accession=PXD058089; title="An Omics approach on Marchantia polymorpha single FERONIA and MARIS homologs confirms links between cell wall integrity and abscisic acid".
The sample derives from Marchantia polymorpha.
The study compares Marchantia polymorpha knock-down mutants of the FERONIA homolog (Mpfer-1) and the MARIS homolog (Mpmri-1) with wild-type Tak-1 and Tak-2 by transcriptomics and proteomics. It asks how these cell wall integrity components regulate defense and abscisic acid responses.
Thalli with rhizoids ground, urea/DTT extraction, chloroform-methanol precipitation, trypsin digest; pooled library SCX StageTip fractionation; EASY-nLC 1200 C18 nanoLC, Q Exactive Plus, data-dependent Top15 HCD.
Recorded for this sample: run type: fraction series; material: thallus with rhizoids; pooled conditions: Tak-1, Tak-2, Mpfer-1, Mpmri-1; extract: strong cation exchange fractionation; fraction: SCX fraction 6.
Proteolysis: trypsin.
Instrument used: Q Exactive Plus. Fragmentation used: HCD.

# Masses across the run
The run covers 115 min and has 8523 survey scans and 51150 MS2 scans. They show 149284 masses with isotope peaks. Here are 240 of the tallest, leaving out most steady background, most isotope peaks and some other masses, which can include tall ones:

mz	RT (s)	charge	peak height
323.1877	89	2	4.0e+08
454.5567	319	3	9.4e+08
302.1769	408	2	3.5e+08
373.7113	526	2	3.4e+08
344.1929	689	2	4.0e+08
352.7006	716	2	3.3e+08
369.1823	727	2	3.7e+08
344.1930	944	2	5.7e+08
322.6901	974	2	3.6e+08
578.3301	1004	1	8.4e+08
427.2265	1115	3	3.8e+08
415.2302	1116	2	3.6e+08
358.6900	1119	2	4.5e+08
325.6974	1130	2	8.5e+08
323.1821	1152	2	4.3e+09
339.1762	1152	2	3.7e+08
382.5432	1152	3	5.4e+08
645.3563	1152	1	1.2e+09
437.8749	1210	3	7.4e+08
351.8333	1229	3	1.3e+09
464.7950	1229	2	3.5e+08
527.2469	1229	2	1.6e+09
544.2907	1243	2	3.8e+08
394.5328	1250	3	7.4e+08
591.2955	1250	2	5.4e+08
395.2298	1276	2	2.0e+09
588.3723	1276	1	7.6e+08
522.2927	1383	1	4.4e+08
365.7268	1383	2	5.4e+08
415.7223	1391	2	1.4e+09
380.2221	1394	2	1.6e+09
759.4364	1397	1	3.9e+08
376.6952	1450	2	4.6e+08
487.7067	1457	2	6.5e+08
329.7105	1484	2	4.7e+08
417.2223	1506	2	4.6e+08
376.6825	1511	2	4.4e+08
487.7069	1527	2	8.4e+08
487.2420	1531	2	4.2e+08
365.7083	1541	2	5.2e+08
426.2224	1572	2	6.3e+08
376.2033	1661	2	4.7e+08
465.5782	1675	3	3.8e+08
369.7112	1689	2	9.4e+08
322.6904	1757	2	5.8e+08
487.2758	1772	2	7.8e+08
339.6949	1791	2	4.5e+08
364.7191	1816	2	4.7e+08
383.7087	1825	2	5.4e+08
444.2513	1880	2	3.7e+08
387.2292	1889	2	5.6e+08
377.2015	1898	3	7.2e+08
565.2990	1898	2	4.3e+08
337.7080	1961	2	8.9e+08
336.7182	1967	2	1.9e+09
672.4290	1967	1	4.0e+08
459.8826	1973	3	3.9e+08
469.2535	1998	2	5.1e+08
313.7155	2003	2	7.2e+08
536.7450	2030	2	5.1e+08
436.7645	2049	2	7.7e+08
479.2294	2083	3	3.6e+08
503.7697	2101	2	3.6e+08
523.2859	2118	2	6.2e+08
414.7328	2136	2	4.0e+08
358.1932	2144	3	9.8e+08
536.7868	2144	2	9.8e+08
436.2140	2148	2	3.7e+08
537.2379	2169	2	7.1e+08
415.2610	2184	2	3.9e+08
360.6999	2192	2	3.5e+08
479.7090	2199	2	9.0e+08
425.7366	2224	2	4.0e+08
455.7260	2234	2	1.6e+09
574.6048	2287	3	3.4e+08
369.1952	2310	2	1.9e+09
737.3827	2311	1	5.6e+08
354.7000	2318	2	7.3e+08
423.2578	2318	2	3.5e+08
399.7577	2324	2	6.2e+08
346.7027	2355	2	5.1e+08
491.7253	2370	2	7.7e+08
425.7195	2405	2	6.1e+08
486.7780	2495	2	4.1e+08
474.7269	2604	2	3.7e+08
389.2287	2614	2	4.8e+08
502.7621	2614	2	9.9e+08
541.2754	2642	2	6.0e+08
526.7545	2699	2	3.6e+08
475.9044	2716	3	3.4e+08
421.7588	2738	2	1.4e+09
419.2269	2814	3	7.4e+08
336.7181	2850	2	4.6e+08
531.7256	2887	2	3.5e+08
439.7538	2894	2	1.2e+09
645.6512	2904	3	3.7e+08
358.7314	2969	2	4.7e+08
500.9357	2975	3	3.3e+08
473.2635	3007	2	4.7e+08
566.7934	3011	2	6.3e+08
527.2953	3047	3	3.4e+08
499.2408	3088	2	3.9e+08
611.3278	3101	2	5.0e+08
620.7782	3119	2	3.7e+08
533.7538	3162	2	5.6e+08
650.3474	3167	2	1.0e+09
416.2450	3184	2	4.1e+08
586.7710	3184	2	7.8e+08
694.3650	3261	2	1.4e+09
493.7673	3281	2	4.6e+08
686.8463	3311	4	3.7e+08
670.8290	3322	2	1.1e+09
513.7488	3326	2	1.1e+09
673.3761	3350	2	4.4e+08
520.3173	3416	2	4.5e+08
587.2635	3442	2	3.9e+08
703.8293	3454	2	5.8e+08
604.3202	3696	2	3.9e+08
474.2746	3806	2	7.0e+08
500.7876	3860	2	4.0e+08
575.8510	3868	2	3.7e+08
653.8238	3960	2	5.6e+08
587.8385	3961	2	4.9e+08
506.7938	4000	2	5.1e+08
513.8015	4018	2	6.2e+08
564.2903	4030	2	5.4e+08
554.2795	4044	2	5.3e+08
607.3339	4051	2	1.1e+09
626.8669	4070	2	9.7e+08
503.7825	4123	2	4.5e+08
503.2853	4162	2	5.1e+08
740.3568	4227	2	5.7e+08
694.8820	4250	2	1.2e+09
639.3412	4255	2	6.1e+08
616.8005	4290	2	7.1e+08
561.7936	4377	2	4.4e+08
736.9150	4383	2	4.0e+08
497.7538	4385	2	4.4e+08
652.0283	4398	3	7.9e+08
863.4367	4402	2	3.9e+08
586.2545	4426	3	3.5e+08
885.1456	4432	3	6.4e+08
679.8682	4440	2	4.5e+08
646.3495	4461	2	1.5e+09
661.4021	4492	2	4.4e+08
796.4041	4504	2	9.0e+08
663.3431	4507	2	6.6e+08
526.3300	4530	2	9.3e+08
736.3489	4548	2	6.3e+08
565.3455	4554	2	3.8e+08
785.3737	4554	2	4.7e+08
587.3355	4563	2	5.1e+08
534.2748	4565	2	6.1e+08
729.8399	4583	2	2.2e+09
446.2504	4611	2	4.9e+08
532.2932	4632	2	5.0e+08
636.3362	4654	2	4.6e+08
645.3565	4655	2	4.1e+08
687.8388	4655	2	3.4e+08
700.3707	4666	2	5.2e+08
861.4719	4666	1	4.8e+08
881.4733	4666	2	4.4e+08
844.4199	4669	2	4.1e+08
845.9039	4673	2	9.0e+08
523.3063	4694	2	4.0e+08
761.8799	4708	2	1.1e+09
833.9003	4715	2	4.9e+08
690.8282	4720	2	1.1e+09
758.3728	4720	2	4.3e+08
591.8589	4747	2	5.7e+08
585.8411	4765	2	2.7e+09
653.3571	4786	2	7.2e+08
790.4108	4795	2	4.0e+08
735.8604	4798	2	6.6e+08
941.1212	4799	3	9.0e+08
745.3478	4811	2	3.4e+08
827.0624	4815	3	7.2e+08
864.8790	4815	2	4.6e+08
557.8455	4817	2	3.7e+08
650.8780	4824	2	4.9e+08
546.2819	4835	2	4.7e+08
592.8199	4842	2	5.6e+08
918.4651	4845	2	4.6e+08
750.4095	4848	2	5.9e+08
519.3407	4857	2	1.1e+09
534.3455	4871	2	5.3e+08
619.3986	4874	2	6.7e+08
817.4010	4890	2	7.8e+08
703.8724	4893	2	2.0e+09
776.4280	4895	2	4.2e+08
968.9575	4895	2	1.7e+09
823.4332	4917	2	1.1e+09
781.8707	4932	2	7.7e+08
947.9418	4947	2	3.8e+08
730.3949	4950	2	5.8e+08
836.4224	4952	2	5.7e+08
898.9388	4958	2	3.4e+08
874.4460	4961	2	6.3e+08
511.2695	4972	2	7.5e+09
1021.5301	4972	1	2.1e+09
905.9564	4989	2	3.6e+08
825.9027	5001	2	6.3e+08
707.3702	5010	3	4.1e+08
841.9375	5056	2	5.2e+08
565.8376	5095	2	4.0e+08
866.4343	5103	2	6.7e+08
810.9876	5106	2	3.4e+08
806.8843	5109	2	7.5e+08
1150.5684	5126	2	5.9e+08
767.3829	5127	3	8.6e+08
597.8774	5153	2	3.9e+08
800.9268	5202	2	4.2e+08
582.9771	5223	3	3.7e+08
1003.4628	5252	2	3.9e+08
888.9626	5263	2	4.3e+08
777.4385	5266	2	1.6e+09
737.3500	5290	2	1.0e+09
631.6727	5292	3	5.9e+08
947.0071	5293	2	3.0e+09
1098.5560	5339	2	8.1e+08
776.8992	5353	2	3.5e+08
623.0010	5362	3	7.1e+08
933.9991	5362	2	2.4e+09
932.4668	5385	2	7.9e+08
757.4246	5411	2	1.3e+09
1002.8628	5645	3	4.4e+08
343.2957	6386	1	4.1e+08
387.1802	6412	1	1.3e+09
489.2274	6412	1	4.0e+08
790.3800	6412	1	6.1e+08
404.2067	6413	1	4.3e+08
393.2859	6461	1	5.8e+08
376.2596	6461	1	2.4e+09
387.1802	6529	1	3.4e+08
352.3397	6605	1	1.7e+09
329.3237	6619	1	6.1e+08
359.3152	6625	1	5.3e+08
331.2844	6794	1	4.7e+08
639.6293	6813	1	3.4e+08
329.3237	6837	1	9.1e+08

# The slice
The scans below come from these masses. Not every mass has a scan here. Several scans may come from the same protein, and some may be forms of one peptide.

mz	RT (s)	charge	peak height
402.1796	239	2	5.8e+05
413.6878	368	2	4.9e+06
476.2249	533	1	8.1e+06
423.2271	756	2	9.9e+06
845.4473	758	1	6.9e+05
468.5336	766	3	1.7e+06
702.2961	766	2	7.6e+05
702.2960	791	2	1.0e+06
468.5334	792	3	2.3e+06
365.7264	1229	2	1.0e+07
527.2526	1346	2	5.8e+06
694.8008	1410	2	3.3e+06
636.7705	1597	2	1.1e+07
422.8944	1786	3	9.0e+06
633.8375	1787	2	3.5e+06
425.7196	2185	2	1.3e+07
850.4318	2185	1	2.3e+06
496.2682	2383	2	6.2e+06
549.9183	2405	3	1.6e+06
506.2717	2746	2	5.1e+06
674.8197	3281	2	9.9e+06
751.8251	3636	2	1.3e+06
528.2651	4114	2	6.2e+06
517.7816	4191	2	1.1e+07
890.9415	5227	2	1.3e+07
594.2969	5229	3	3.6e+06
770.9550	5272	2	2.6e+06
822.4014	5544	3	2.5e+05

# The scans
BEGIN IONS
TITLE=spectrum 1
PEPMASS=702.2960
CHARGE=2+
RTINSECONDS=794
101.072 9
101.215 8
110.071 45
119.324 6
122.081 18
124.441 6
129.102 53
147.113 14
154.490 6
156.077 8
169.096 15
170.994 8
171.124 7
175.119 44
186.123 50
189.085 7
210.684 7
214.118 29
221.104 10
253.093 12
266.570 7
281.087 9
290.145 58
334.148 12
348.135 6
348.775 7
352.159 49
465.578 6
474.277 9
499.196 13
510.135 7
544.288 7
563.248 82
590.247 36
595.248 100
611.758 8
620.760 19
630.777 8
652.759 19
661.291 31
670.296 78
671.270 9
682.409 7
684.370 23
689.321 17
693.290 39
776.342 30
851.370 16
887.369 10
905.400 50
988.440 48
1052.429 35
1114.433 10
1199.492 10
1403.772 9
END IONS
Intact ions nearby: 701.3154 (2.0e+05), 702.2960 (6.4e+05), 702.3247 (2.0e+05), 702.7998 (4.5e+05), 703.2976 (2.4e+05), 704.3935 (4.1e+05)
Fragment annotation: 175.119: y1 +R | 290.145: y2 +D | 590.247: y5 +GQD | 689.321: y6 +V | 776.342: y7 +S | 905.400: y8 +E | 1052.429: y9 +M(+15.99) | 595.248: y10 2+ +H | 652.759: y11 2+ +D | 352.159: b3 +VDH | 499.196: b4 +M(+15.99) | 1114.433: b10 | 563.248: y10-CH4SO 2+ | 620.760: y11-CH4SO 2+ | 334.148: b3-H2O | 670.296: prec-CH4SO 2+ | 693.290: prec-H2O 2+ | 253.093: int DH | 101.072: imm(Q) | 110.071: imm(H)
Candidates, best first:
1. VDHM(+15.99)ESVGQDDR (confidence 0.99)

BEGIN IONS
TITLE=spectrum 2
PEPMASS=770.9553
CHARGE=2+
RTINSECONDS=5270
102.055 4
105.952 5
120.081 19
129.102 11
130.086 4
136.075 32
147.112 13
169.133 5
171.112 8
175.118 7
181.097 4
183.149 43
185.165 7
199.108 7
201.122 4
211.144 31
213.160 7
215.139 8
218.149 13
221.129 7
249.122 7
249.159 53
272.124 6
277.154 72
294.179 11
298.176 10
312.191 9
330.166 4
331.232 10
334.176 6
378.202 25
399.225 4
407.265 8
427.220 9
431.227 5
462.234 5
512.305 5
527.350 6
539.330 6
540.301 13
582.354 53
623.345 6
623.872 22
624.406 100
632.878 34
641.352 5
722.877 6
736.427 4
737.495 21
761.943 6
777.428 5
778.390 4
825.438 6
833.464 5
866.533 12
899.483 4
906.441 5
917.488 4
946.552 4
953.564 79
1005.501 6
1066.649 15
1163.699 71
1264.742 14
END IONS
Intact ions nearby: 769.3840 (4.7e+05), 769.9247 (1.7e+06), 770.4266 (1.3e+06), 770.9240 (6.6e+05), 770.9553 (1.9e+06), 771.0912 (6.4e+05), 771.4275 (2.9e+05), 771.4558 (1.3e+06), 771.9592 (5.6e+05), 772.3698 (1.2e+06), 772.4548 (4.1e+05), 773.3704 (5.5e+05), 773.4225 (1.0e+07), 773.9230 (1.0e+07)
Fragment annotation: 147.112: y1 +K | 218.149: y2 +A | 331.232: y3 +L | 527.350: y5 +PV | 624.406: y6 +P | 737.495: y7 +L | 866.533: y8 +E | 953.564: y9 +S | 1066.649: y10 +I | 1163.699: y11 +P | 582.354: y11 2+ | 1264.742: y12 +T | 632.878: y12 2+ | 277.154: b2 +YL | 378.202: b3 +T | 917.488: b8 | 129.102: y1-H2O | 130.086: y1-NH3 | 201.122: y2-NH3 | 623.872: y12-H2O 2+ | 899.483: b8-H2O | 249.159: a2 | 761.943: prec-H2O 2+ | 171.112: int TP-CO | 181.097: int TP-H2O | 183.149: int PI-CO | 185.165: int VL-CO | 199.108: int TP | 211.144: int PI | 213.160: int VL | 215.139: int LT | 294.179: int PPV | 298.176: int PIS | 312.191: int LTP | 330.166: int ISE | 399.225: int TPIS | 407.265: int LPPV | 427.220: int PISE | 540.301: int PISEL | 102.055: imm(E) | 136.075: imm(Y)
Candidates, best first:
1. YLTPISELPPVLAK (confidence 0.99)

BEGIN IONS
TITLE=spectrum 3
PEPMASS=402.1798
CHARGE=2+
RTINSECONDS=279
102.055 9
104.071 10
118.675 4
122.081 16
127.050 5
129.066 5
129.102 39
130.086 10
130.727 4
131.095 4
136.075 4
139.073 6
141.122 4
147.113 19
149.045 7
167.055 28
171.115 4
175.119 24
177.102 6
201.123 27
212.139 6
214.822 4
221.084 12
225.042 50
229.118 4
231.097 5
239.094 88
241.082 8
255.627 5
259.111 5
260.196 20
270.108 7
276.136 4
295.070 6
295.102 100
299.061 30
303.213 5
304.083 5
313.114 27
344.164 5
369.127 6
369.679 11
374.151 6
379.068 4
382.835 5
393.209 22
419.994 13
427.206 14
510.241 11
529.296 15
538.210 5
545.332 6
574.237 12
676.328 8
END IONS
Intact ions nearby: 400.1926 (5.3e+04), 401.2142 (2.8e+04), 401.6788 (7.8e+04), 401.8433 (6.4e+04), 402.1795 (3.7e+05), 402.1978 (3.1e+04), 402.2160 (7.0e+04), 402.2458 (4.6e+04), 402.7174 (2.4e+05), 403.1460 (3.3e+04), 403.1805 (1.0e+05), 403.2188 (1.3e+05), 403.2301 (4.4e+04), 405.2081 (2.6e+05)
Fragment annotation: none
Candidates, best first: no confident match

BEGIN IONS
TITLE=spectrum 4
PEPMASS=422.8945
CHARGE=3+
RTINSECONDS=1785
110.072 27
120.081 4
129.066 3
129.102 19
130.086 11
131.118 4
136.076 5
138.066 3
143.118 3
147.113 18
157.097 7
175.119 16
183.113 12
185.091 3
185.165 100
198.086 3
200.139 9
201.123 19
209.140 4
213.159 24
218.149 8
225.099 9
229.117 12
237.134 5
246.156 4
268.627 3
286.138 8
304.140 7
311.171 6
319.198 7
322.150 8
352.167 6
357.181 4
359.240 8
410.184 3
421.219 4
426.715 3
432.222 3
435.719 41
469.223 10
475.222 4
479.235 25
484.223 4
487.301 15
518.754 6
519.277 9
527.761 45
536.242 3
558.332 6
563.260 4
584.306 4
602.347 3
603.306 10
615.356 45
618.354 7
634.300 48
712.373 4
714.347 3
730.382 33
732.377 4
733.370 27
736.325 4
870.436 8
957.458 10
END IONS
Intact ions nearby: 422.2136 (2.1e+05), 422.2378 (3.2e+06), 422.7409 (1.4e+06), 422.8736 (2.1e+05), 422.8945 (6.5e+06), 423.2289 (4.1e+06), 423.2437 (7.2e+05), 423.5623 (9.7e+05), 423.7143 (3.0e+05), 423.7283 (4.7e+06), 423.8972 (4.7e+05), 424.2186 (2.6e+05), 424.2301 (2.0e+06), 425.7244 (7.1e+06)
Fragment annotation: 147.113: y1 +K | 218.149: y2 +A | 319.198: y3 +T | 519.277: y5 +AE | 634.300: y6 +D | 733.370: y7 +V | 870.436: y8 +H | 435.719: y8 2+ | 957.458: y9 +S | 479.235: y9 2+ | 527.761: y10 2+ +P | 584.306: y11 2+ +L | 213.159: b2 +VL | 129.102: y1-H2O | 130.086: y1-NH3 | 200.139: y2-H2O | 201.123: y2-NH3 | 426.715: y8-H2O 2+ | 518.754: y10-H2O 2+ | 615.356: b6-H2O | 730.382: b7-H2O | 185.165: a2 | 157.097: int PS-CO | 185.091: int PS | 209.140: int HV-CO | 225.099: int SH | 237.134: int HV | 286.138: int VDA | 304.140: int PSH-H2O | 322.150: int PSH | 421.219: int PSHV | 536.242: int PSHVD | 110.072: imm(H)
Candidates, best first:
1. VLPSHVDAETAK (confidence 0.99)

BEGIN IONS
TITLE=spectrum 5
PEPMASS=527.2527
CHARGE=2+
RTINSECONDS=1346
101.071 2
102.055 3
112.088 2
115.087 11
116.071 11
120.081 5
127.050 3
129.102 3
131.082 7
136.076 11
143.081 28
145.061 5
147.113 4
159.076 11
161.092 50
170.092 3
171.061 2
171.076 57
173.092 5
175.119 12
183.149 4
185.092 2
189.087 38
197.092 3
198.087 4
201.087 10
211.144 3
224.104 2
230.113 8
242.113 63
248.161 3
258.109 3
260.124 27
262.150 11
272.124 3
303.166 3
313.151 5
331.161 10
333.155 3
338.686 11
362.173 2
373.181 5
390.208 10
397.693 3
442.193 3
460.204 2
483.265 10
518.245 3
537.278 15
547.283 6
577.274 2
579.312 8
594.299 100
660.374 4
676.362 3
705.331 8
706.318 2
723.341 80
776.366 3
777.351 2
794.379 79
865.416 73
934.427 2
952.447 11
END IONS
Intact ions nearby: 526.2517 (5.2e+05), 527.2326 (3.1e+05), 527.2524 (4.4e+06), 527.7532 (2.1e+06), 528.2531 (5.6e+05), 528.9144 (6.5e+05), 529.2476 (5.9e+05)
Fragment annotation: 175.119: y1 +R | 262.150: y2 +S | 390.208: y3 +Q | 537.278: y4 +F | 594.299: y5 +G | 723.341: y6 +E | 362.173: y6 2+ | 794.379: y7 +A | 397.693: y7 2+ | 865.416: y8 +A | 952.447: y9 +S | 189.087: b2 +TS | 260.124: b3 +A | 331.161: b4 +A | 460.204: b5 +E | 373.181: y3-NH3 | 577.274: y5-NH3 | 705.331: y6-H2O | 706.318: y6-NH3 | 776.366: y7-H2O | 777.351: y7-NH3 | 171.076: b2-H2O | 242.113: b3-H2O | 313.151: b4-H2O | 442.193: b5-H2O | 161.092: a2 | 303.166: a4 | 518.245: prec-H2O 2+ | 115.087: int AA-CO | 131.082: int SA-CO | 143.081: int AA | 159.076: int SA | 173.092: int AE-CO | 201.087: int AE | 230.113: int SAA | 258.109: int AEG | 272.124: int AAE | 333.155: int GFQ | 101.071: imm(Q) | 102.055: imm(E) | 112.088: imm(R-NH3) | 120.081: imm(F)
Candidates, best first:
1. TSAAEGFQSR (confidence 0.99)

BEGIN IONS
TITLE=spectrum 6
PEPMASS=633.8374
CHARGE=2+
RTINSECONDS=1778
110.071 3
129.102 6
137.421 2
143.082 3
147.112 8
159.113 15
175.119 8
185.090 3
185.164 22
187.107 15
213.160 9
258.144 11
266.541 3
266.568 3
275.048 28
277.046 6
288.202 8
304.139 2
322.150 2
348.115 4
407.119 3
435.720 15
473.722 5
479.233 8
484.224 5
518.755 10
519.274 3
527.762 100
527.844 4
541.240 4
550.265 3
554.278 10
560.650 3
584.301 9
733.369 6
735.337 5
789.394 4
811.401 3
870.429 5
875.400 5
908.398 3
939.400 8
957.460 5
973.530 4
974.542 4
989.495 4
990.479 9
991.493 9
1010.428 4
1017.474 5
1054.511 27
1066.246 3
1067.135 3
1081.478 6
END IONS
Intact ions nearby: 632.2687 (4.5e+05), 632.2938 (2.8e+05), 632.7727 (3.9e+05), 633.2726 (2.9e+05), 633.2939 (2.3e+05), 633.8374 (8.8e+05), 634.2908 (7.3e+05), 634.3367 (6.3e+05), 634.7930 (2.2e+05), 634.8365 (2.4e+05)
The same neutral mass as scan 4, at another charge and at about the same time. The peaks in common include scan 4's y5, y7, y8, y8 2+, y9, y9 2+, y10 2+ and y11 2+.
Fragment annotation: 147.112: y1 +K | 519.274: y5 | 733.369: y7 +VD | 870.429: y8 +H | 435.720: y8 2+ | 957.460: y9 +S | 479.233: y9 2+ | 1054.511: y10 +P | 527.762: y10 2+ | 584.301: y11 2+ +L | 213.160: b2 +VL | 129.102: y1-H2O | 518.755: y10-H2O 2+ | 185.164: a2 | 185.090: int PS | 304.139: int PSH-H2O | 322.150: int PSH | 110.071: imm(H)
Candidates, best first:
1. VLPSHVDAETAK (confidence 0.99)
Probable co-eluting peptide: SVAAGM(+15.99)NAM(+15.99)DLR (2+, m/z 634.29): 175.119: y1 | 187.107: b2 | 258.144: b3 | 288.202: y2 | 550.265: y4 | 939.400: y8 | 1081.478: y10

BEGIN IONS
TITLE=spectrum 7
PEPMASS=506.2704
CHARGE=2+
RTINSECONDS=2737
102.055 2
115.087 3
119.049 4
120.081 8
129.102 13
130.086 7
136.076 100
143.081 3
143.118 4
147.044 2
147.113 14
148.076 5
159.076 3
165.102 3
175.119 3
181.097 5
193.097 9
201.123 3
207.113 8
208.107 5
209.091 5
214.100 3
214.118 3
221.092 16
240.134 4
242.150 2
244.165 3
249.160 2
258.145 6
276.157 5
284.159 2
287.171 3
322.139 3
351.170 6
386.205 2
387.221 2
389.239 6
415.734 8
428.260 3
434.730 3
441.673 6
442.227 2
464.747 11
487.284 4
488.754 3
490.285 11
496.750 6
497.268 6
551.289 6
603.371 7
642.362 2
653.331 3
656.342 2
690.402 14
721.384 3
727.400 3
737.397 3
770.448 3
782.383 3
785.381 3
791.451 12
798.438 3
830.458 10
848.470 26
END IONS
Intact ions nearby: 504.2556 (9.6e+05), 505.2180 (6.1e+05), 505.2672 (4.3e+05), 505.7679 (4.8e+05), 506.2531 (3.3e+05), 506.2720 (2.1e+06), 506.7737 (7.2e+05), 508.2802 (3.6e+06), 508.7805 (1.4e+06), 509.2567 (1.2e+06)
Fragment annotation: 147.113: y1 +K | 276.157: y2 +E | 389.239: y3 +I | 490.285: y4 +T | 603.371: y5 +L | 690.402: y6 +S | 791.451: y7 +T | 848.470: y8 +G | 221.092: b2 +YG | 322.139: b3 +T | 129.102: y1-H2O | 130.086: y1-NH3 | 258.145: y2-H2O | 387.221: y7-H2O 2+ | 830.458: y8-H2O | 415.734: y8-H2O 2+ | 193.097: a2 | 497.268: prec-H2O 2+ | 159.076: int GT | 201.123: int SL | 102.055: imm(E) | 136.076: imm(Y)
Candidates, best first:
1. YGTSLTIEK (confidence 0.99)

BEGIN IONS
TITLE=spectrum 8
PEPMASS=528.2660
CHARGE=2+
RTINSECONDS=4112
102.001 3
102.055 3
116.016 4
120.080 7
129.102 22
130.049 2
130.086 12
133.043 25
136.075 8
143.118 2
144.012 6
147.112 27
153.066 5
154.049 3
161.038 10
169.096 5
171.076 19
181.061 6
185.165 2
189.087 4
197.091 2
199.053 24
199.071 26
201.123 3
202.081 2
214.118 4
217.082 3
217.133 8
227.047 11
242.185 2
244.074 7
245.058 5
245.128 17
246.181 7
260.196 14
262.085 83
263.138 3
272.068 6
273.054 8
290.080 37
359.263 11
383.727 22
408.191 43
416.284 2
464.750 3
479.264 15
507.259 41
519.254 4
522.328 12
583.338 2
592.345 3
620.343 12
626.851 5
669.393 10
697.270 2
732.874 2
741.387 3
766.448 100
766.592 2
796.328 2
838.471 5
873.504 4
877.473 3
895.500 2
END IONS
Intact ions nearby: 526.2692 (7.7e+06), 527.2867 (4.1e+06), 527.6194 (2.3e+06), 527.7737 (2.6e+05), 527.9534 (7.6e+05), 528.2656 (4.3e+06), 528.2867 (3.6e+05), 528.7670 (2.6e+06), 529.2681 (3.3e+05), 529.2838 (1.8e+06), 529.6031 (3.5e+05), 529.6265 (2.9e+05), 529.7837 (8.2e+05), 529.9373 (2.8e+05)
Fragment annotation: 147.112: y1 +K | 260.196: y2 +I | 359.263: y3 +V | 522.328: y4 +Y | 669.393: y5 +F | 766.448: y6 +P | 383.727: y6 2+ | 290.080: b2 +C(+57.02)E | 697.270: b5 +PFY | 796.328: b6 +V | 129.102: y1-H2O | 130.086: y1-NH3 | 242.185: y2-H2O | 877.473: y7-H2O | 272.068: b2-H2O | 133.043: a1 | 262.085: a2 | 519.254: prec-H2O 2+ | 217.133: int PF-CO | 245.128: int PF | 263.138: int YV | 408.191: int PFY | 507.259: int PFYV | 620.343: int PFYVI | 102.055: imm(E) | 120.080: imm(F) | 136.075: imm(Y)
Candidates, best first:
1. C(+57.02)EPFYVIK (confidence 0.99)

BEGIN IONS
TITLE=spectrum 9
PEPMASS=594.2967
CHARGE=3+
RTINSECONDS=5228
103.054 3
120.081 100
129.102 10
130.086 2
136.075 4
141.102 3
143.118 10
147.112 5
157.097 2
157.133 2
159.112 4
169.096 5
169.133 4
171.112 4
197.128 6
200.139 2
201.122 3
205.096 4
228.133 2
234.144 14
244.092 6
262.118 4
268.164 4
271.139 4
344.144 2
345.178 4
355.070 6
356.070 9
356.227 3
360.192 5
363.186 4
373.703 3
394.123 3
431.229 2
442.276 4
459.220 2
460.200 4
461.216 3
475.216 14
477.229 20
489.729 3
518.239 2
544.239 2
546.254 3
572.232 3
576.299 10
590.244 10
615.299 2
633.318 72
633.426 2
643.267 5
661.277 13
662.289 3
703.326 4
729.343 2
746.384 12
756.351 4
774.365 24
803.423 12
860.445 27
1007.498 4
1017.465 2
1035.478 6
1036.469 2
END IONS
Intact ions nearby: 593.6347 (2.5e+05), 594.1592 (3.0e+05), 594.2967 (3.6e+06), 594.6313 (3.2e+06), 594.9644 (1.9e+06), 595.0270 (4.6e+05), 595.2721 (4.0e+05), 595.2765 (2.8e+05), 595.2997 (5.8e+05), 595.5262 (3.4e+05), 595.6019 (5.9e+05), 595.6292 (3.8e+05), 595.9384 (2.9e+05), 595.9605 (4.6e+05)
Fragment annotation: 147.112: y1 +K | 234.144: y2 +S | 363.186: y3 +E | 477.229: y4 +N | 576.299: y5 +V | 633.318: y6 +G | 373.703: y7 2+ +L | 803.423: y8 +G | 860.445: y9 +G | 169.096: b2 +AP | 268.164: b3 +V | 431.229: b4 +Y | 546.254: b5 +D | 661.277: b6 +D | 774.365: b7 +L | 1035.478: b10 +FGG | 129.102: y1-H2O | 130.086: y1-NH3 | 345.178: y3-H2O | 459.220: y4-H2O | 460.200: y4-NH3 | 643.267: b6-H2O | 756.351: b7-H2O | 1017.465: b10-H2O | 141.102: a2 | 143.118: int GL-CO | 157.097: int GV | 169.133: int PV-CO | 171.112: int GL | 197.128: int PV | 205.096: int FG | 228.133: int GGL | 244.092: int NE | 262.118: int FGG | 271.139: int GVN | 344.144: int DDL | 360.192: int PVY | 394.123: int YDD | 475.216: int PVYD | 590.244: int PVYDD | 703.326: int PVYDDL | 120.081: imm(F) | 136.075: imm(Y)
Candidates, best first:
1. APVYDDLFGGLGVNESK (confidence 0.99)

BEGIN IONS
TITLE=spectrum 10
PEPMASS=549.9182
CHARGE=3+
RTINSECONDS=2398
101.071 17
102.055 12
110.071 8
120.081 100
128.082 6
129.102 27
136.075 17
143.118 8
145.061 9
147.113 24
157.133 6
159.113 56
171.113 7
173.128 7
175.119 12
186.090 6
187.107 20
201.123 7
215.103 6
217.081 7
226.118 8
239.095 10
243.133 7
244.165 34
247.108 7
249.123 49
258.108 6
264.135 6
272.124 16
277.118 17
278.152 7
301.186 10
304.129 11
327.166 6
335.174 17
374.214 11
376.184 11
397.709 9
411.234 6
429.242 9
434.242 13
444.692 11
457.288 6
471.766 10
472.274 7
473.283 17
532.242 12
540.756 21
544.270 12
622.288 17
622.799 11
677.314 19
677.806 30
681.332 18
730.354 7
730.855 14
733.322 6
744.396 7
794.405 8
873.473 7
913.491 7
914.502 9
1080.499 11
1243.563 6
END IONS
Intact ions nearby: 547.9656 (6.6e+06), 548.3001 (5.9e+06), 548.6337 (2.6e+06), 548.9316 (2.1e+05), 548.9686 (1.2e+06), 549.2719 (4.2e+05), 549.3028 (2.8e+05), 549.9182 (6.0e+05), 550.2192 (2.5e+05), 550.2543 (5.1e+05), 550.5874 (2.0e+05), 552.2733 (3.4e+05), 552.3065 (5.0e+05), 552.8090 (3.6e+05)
Fragment annotation: 147.113: y1 +K | 244.165: y2 +P | 301.186: y3 +G | 429.242: y4 +Q | 544.270: y5 +D | 681.332: y6 +H | 794.405: y7 +L | 397.709: y7 2+ | 1080.499: y10 +GND | 540.756: y10 2+ | 1243.563: y11 +Y | 622.288: y11 2+ | 277.118: b2 +FE | 129.102: y1-H2O | 411.234: y4-H2O | 532.242: y10-NH3 2+ | 677.314: y12-H2O 2+ | 677.806: y12-NH3 2+ | 249.123: a2 | 258.108: int EQ | 101.071: imm(Q) | 102.055: imm(E) | 110.071: imm(H) | 120.081: imm(F) | 136.075: imm(Y)
Candidates, best first:
1. FEQYGNDLHDQGPK (confidence 0.99)

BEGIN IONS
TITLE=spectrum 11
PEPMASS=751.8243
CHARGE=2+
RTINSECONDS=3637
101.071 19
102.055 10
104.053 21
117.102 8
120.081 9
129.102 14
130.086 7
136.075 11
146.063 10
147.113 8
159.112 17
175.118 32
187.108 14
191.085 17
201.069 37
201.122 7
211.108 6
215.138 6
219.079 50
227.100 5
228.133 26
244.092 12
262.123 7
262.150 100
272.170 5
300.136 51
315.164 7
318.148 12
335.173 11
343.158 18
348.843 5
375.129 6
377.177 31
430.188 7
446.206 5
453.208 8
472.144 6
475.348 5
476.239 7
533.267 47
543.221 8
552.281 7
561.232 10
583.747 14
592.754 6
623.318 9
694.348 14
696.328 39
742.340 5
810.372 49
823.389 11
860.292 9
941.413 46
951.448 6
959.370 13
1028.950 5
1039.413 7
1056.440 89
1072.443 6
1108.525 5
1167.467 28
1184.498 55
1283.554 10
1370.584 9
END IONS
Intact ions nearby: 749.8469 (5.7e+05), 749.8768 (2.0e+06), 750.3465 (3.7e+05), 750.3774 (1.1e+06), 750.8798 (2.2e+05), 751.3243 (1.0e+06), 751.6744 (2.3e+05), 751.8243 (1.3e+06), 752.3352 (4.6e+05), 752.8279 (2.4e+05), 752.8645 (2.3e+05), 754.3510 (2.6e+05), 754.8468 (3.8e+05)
Fragment annotation: 175.118: y1 +R | 262.150: y2 +S | 377.177: y3 +D | 533.267: y5 +GV | 696.328: y6 +Y | 810.372: y7 +N | 941.413: y8 +M | 1056.440: y9 +D | 1184.498: y10 +Q | 592.754: y10 2+ | 219.079: b2 +MS | 318.148: b3 +V | 446.206: b4 +Q | 561.232: b5 +D | 1039.413: y9-NH3 | 1167.467: y10-NH3 | 583.747: y10-H2O 2+ | 201.069: b2-H2O | 300.136: b3-H2O | 543.221: b5-H2O | 191.085: a2 | 159.112: int SV-CO | 187.108: int SV | 228.133: int VQ | 244.092: int QD | 315.164: int SVQ | 343.158: int VQD | 101.071: imm(Q) | 104.053: imm(M) | 136.075: imm(Y)
Candidates, best first:
1. MSVQDMNYGVDSR as its M+1 isotope (confidence 0.99)

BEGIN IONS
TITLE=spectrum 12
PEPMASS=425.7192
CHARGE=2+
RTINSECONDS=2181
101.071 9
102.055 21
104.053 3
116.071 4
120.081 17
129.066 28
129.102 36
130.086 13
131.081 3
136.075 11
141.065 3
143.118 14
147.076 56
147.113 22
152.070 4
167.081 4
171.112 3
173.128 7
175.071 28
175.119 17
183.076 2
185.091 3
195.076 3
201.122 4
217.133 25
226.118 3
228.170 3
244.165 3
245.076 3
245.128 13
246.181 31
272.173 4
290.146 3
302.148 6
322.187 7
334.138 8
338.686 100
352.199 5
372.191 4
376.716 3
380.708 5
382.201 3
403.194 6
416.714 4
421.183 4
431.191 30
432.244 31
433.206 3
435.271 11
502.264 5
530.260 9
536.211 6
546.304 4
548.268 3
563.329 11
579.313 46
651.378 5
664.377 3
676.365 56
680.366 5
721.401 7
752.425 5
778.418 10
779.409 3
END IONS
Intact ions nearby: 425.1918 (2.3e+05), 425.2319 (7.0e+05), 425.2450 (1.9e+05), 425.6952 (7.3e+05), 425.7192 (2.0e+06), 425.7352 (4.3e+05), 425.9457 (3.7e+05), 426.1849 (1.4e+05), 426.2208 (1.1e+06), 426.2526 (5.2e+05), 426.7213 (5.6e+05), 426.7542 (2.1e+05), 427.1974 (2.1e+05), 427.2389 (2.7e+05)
Fragment annotation: 147.113: y1 +K | 246.181: y2 +V | 432.244: y4 +GE | 579.313: y5 +F | 676.365: y6 +P | 338.686: y6 2+ | 382.201: y7 2+ +S | 175.071: b2 +SS | 129.102: y1-H2O | 130.086: y1-NH3 | 228.170: y2-H2O | 147.076: a2 | 416.714: prec-H2O 2+ | 167.081: int SP-H2O | 185.091: int SP | 217.133: int PF-CO | 245.128: int PF | 302.148: int PFG | 334.138: int FGE | 431.191: int PFGE | 433.206: int FGEV | 530.260: int PFGEV | 102.055: imm(E) | 120.081: imm(F)
Candidates, best first:
1. SSPFGEVK (confidence 0.99)
Probable co-eluting peptide: AGGTQLFR (2+, m/z 425.23): 129.066: b2 | 175.119: y1 | 322.187: y2 | 435.271: y3 | 563.329: y4 | 664.377: y5 | 721.401: y6 | 778.418: y7

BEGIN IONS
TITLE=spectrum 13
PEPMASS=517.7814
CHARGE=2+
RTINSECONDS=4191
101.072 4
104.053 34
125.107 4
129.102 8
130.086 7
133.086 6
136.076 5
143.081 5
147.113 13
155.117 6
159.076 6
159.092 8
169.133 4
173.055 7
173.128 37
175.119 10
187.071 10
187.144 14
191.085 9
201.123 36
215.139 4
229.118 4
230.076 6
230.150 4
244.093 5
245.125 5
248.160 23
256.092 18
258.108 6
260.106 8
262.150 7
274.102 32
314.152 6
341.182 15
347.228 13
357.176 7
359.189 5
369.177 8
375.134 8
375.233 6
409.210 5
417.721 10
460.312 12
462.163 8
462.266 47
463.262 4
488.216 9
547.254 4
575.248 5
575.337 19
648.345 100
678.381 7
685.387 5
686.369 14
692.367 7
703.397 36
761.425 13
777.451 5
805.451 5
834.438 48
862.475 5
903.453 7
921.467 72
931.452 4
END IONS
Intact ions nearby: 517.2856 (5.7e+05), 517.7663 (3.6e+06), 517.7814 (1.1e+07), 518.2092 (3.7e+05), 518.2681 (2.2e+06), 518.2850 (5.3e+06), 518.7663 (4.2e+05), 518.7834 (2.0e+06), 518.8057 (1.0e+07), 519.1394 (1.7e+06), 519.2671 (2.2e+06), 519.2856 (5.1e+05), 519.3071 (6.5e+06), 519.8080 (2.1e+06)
Fragment annotation: 147.113: y1 +K | 248.160: y2 +T | 347.228: y3 +V | 460.312: y4 +L | 575.337: y5 +D | 703.397: y6 +Q | 834.438: y7 +M | 417.721: y7 2+ | 921.467: y8 +S | 201.123: b2 +LS | 575.248: b5 +MQD | 129.102: y1-H2O | 130.086: y1-NH3 | 230.150: y2-H2O | 685.387: y6-H2O | 686.369: y6-NH3 | 409.210: y7-NH3 2+ | 903.453: y8-H2O | 314.152: b3-H2O | 173.128: a2 | 547.254: a5 | 229.118: int DL | 244.093: int QD | 260.106: int MQ | 357.176: int QDL | 375.134: int MQD | 462.163: int SMQD | 488.216: int MQDL | 101.072: imm(Q) | 104.053: imm(M)
Candidates, best first:
1. LSMQDLVTK (confidence 0.99)
Probable co-eluting peptide: GDTLWSISR (2+, m/z 517.77): 173.055: b2 | 175.119: y1 | 262.150: y2 | 274.102: b3 | 375.233: y3 | 462.266: y4 | 648.345: y5 | 761.425: y6 | 862.475: y7

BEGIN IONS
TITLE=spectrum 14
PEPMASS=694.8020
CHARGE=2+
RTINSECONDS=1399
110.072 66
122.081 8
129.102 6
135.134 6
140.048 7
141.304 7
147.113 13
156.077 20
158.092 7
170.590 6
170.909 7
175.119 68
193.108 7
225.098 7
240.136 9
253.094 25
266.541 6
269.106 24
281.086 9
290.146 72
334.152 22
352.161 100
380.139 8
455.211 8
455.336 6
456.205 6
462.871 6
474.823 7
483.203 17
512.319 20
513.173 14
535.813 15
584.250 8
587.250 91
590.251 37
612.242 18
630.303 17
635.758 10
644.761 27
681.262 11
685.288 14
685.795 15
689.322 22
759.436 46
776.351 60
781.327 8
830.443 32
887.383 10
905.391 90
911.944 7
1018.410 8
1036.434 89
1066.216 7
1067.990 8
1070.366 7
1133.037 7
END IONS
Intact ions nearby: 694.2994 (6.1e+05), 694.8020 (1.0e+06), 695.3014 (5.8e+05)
Fragment annotation: 175.119: y1 +R | 290.146: y2 +D | 590.251: y5 +GQD | 689.322: y6 +V | 776.351: y7 +S | 905.391: y8 +E | 1036.434: y9 +M | 587.250: y10 2+ +H | 644.761: y11 2+ +D | 352.161: b3 +VDH | 483.203: b4 +M | 612.242: b5 +E | 158.092: y1-NH3 | 887.383: y8-H2O | 635.758: y11-H2O 2+ | 334.152: b3-H2O | 681.262: b6-H2O | 584.250: a5 | 685.288: prec-H2O 2+ | 225.098: int DH-CO | 253.094: int DH | 269.106: int HM | 513.173: int DHME | 110.072: imm(H) | 685.795: prec-H2O 2+ iso1
Candidates, best first:
1. VDHMESVGQDDR as its M+1 isotope (confidence 0.99)

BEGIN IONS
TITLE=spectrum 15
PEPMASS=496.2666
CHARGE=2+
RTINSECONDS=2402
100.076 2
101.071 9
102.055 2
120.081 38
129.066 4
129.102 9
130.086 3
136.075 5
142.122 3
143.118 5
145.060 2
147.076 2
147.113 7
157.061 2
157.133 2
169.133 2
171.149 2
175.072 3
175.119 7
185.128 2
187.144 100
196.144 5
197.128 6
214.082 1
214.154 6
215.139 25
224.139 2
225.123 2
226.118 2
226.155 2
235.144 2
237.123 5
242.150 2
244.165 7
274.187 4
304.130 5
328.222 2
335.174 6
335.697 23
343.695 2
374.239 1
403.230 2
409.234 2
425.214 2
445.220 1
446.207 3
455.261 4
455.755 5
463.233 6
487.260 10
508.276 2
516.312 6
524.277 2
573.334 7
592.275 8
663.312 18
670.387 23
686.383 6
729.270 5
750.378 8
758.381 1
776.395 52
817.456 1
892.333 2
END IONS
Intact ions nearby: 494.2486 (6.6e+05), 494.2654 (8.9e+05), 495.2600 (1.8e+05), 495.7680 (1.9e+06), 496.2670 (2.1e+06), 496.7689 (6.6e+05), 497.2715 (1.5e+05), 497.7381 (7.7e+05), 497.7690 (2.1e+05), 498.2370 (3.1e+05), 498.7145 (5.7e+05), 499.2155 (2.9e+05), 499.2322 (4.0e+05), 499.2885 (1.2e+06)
Fragment annotation: 147.113: y1 +K | 335.174: y3 +GM | 463.233: y4 +Q | 592.275: y5 +E | 663.312: y6 +A | 776.395: y7 +L | 215.139: b2 +TI | 328.222: b3 +L | 129.102: y1-H2O | 130.086: y1-NH3 | 445.220: y4-H2O | 446.207: y4-NH3 | 758.381: y7-H2O | 197.128: b2-H2O | 187.144: a2 | 157.133: int LA-CO | 185.128: int LA | 101.071: imm(Q) | 102.055: imm(E)
Candidates, best first:
1. TILAEQGMK as its M+1 isotope (confidence 0.85)

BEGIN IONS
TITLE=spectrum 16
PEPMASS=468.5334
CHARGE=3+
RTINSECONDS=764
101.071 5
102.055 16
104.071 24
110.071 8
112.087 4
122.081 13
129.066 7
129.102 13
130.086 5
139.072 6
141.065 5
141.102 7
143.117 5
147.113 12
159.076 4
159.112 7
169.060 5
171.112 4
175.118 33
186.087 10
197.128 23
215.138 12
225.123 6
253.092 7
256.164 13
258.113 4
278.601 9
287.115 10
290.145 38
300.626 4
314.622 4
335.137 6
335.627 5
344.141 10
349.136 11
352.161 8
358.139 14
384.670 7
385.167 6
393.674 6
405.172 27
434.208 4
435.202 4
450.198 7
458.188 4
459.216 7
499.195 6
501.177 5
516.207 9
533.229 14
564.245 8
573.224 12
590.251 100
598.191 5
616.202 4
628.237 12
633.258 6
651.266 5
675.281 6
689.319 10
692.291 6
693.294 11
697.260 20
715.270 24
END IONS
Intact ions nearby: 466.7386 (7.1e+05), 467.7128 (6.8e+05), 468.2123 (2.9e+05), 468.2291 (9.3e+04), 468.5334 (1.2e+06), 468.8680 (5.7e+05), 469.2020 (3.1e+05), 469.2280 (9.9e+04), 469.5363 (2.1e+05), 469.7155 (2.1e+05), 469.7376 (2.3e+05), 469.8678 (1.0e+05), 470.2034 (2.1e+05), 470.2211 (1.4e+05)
Same neutral mass as scan 1, in a different charge state. Recurring here: that scan's b3, b4, y1, y2, y5 and y6.
Fragment annotation: 175.118: y1 +R | 290.145: y2 +D | 405.172: y3 +D | 533.229: y4 +Q | 590.251: y5 +G | 689.319: y6 +V | 352.161: b3 +VDH | 499.195: b4 +M(+15.99) | 628.237: b5 +E | 314.622: b5 2+ | 715.270: b6 +S | 358.139: b6 2+ | 516.207: y4-NH3 | 258.113: y4-H2O 2+ | 573.224: y5-NH3 | 287.115: y5-NH3 2+ | 697.260: b6-H2O | 349.136: b6-H2O 2+ | 186.087: int GQ | 253.092: int DH | 501.177: int HM(+15.99)ES | 101.071: imm(Q) | 102.055: imm(E) | 110.071: imm(H) | 112.087: imm(R-NH3)
Candidates, best first:
1. VDHM(+15.99)ESVGQDDR (confidence 0.99)

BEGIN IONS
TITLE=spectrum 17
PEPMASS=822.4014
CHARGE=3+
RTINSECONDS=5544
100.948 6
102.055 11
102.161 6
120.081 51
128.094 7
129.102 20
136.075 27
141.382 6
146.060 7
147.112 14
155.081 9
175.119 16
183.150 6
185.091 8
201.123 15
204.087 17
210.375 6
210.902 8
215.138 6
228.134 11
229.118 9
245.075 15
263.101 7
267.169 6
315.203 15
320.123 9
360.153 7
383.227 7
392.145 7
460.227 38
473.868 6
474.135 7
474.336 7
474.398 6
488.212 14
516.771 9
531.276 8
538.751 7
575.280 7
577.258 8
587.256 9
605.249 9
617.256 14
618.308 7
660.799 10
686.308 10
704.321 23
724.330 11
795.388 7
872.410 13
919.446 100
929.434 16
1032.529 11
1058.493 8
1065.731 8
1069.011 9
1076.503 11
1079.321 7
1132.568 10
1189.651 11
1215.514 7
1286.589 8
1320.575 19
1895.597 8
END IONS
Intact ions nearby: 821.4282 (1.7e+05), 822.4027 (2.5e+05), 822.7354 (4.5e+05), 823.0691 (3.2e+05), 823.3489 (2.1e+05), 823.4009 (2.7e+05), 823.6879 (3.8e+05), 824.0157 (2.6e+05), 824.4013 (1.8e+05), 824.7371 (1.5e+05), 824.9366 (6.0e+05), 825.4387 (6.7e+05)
Fragment annotation: 147.112: y1 +K | 315.203: y3 +PA | 531.276: y5 +SE | 618.308: y6 +S | 919.446: y9 +PGF | 460.227: y9 2+ | 1032.529: y10 +L | 516.771: y10 2+ | 575.280: b6 | 704.321: b7 +E | 872.410: b9 +PA | 929.434: b10 +G | 1076.503: b11 +F | 1320.575: b13 +DE | 129.102: y1-H2O | 201.123: y2-NH3 | 686.308: b7-H2O | 1058.493: b11-H2O | 155.081: int PG | 245.075: int DE | 263.101: int FD | 320.123: int GFD | 392.145: int FDE | 488.212: int PAGFD | 617.256: int PAGFDE | 102.055: imm(E) | 120.081: imm(F)
Candidates, best first:
1. TPFAASEPAGFDELLPGFSSEPAK (confidence 0.99)

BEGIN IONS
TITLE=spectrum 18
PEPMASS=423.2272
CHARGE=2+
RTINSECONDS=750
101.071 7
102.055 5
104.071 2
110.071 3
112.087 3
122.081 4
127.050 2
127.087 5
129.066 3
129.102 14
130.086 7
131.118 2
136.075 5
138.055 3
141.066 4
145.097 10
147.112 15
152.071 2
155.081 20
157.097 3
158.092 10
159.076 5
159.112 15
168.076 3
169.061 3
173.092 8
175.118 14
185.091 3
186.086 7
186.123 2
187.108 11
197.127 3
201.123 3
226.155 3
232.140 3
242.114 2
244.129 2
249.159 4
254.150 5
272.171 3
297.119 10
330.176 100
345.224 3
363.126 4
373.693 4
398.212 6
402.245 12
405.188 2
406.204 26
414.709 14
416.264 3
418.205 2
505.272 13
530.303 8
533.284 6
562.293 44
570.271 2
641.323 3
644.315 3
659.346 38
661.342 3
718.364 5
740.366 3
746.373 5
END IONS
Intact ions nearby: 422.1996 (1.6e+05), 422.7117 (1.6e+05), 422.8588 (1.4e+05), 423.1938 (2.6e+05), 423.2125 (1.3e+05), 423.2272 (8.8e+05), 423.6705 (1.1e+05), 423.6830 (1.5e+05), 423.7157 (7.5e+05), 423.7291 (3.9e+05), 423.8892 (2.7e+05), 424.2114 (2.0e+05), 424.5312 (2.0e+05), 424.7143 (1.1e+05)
Fragment annotation: 175.118: y1 +R | 406.204: y4 +GSS | 505.272: y5 +V | 562.293: y6 +G | 659.346: y7 +P | 330.176: y7 2+ | 746.373: y8 +S | 373.693: y8 2+ | 187.108: b2 +VS | 158.092: y1-NH3 | 159.112: a2 | 414.709: prec-NH3 2+ | 127.087: int PG-CO | 129.102: int GV-CO | 155.081: int PG | 157.097: int GV | 185.091: int SP | 242.114: int SPG | 244.129: int VGS | 254.150: int PGV | 112.087: imm(R-NH3)
Candidates, best first:
1. VSPGVGSSR (confidence 0.99)
Probable co-eluting peptide: QGQMGAVR (2+, m/z 423.72): 186.086: b2 | 345.224: y3 | 402.245: y4 | 533.284: y5 | 661.342: y6 | 718.364: y7

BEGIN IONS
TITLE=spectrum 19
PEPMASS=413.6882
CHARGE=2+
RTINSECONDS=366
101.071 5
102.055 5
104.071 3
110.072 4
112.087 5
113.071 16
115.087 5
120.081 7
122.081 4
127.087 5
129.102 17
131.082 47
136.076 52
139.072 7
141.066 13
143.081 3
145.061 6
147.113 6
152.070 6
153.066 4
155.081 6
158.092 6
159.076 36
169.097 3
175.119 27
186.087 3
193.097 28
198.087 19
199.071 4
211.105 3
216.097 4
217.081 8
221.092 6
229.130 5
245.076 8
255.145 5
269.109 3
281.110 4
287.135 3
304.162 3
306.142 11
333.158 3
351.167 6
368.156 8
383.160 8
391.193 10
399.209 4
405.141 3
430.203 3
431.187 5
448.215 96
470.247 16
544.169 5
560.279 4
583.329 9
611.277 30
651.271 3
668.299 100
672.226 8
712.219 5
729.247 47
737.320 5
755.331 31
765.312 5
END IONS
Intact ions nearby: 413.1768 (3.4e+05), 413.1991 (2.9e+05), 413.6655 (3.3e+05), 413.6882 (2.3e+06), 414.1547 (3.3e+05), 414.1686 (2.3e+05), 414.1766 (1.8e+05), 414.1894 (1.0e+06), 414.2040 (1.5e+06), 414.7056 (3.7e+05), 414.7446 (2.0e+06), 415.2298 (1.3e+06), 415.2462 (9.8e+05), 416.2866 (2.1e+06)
Fragment annotation: 175.119: y1 +R | 304.162: y2 +E | 391.193: y3 +S | 448.215: y4 +G | 611.277: y5 +Y | 306.142: y5 2+ | 668.299: y6 +G | 755.331: y7 +S | 159.076: b2 +AS | 216.097: b3 +G | 158.092: y1-NH3 | 287.135: y2-NH3 | 430.203: y4-H2O | 431.187: y4-NH3 | 651.271: y6-NH3 | 737.320: y7-H2O | 141.066: b2-H2O | 198.087: b3-H2O | 131.082: a2 | 145.061: int SG | 193.097: int GY-CO | 199.071: int SE-H2O | 217.081: int SE | 221.092: int GY | 102.055: imm(E) | 112.087: imm(R-NH3) | 136.076: imm(Y)
Candidates, best first:
1. ASGYGSER (confidence 0.99)

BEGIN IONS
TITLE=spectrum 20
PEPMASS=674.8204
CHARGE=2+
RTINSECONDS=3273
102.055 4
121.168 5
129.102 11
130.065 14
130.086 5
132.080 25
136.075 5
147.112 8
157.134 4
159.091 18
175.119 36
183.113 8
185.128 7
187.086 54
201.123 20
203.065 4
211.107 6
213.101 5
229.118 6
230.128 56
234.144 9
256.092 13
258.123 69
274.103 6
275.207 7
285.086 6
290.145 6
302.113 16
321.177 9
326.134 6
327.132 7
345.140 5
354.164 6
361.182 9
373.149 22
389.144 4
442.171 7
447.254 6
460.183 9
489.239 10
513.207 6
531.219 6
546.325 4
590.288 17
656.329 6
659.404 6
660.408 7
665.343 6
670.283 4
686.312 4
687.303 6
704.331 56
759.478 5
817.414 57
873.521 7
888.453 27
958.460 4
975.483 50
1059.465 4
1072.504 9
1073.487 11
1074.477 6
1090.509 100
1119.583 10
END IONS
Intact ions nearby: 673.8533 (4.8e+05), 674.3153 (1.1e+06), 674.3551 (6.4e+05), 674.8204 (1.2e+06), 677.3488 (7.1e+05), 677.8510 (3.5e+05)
Fragment annotation: 175.119: y1 +R | 290.145: y2 +D | 361.182: y3 +A | 489.239: y4 +Q | 590.288: y5 +T | 704.331: y6 +N | 817.414: y7 +L | 888.453: y8 +A | 975.483: y9 +S | 1090.509: y10 +D | 258.123: b2 +AW | 373.149: b3 +D | 460.183: b4 +S | 531.219: b5 +A | 687.303: y6-NH3 | 958.460: y9-NH3 | 1072.504: y10-H2O | 1073.487: y10-NH3 | 442.171: b4-H2O | 513.207: b5-H2O | 230.128: a2 | 157.134: int AL-CO | 185.128: int AL | 203.065: int DS | 256.092: int DSA-H2O | 274.103: int DSA | 302.113: int WD | 389.144: int WDS | 159.091: imm(W)
Candidates, best first:
1. AWDSALNTQADR as its M+1 isotope (confidence 0.99)

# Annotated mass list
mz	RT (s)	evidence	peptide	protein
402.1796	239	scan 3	unknown	-
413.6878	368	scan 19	ASGYGSER	J domain-containing protein (A0A176WQV3)
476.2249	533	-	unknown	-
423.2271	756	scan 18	VSPGVGSSR	J domain-containing protein (A0A176WQV3)
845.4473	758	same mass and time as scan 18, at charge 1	VSPGVGSSR	J domain-containing protein (A0A176WQV3)
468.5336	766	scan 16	VDHM(+15.99)ESVGQDDR	J domain-containing protein (A0A176WQV3)
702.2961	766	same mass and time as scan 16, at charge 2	VDHM(+15.99)ESVGQDDR	J domain-containing protein (A0A176WQV3)
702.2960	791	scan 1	VDHM(+15.99)ESVGQDDR	J domain-containing protein (A0A176WQV3)
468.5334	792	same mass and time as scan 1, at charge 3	VDHM(+15.99)ESVGQDDR	J domain-containing protein (A0A176WQV3)
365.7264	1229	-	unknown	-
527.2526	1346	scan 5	TSAAEGFQSR	Nitrate reductase (A0A2R6XC86)
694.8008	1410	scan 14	VDHMESVGQDDR as its M+1 isotope	J domain-containing protein (A0A176WQV3)
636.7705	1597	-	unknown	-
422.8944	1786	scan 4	VLPSHVDAETAK	Nitrate reductase (A0A2R6XC86)
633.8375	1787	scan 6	VLPSHVDAETAK	Nitrate reductase (A0A2R6XC86)
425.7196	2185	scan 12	SSPFGEVK	J domain-containing protein (A0A176WQV3)
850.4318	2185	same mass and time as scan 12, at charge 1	SSPFGEVK	J domain-containing protein (A0A176WQV3)
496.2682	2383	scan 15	TILAEQGMK as its M+1 isotope	Uncharacterized protein (A0A176W8F7)
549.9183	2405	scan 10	FEQYGNDLHDQGPK	Nitrate reductase (A0A2R6XC86)
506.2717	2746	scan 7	YGTSLTIEK	Nitrate reductase (A0A2R6XC86)
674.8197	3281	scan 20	AWDSALNTQADR as its M+1 isotope	Nitrate reductase (A0A2R6XC86)
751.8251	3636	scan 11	MSVQDMNYGVDSR as its M+1 isotope	Nitrate reductase (A0A2R6XC86)
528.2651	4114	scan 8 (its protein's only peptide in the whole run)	C(+57.02)EPFYVIK	PIFI-like Ig-like domain-containing protein (A0A176VLU2) (rests on one peptide)
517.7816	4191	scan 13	LSMQDLVTK	Nitrate reductase (A0A2R6XC86)
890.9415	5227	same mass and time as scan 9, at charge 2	APVYDDLFGGLGVNESK	J domain-containing protein (A0A176WQV3)
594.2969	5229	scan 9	APVYDDLFGGLGVNESK	J domain-containing protein (A0A176WQV3)
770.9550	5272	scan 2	YLTPISELPPVLAK	Nitrate reductase (A0A2R6XC86)
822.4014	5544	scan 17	TPFAASEPAGFDELLPGFSSEPAK	J domain-containing protein (A0A176WQV3)

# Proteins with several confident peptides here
- Scans 1, 9, 12, 14, 16, 17, 18 and 19: 6 peptides of J domain-containing protein (AXG93_2189s1230, A0A176WQV3). These scans cover residues 60-76, 155-171, 190-213, 409-416 and 457-468 of its 949 residues.
- Scans 2, 4, 5, 6, 7, 10, 11, 13 and 20: 8 peptides of Nitrate reductase (MARPO_0023s0052, A0A2R6XC86). These scans cover residues 25-34, 123-136, 170-182, 257-265, 346-354, 418-429, 537-548 and 733-746 of its 1005 residues.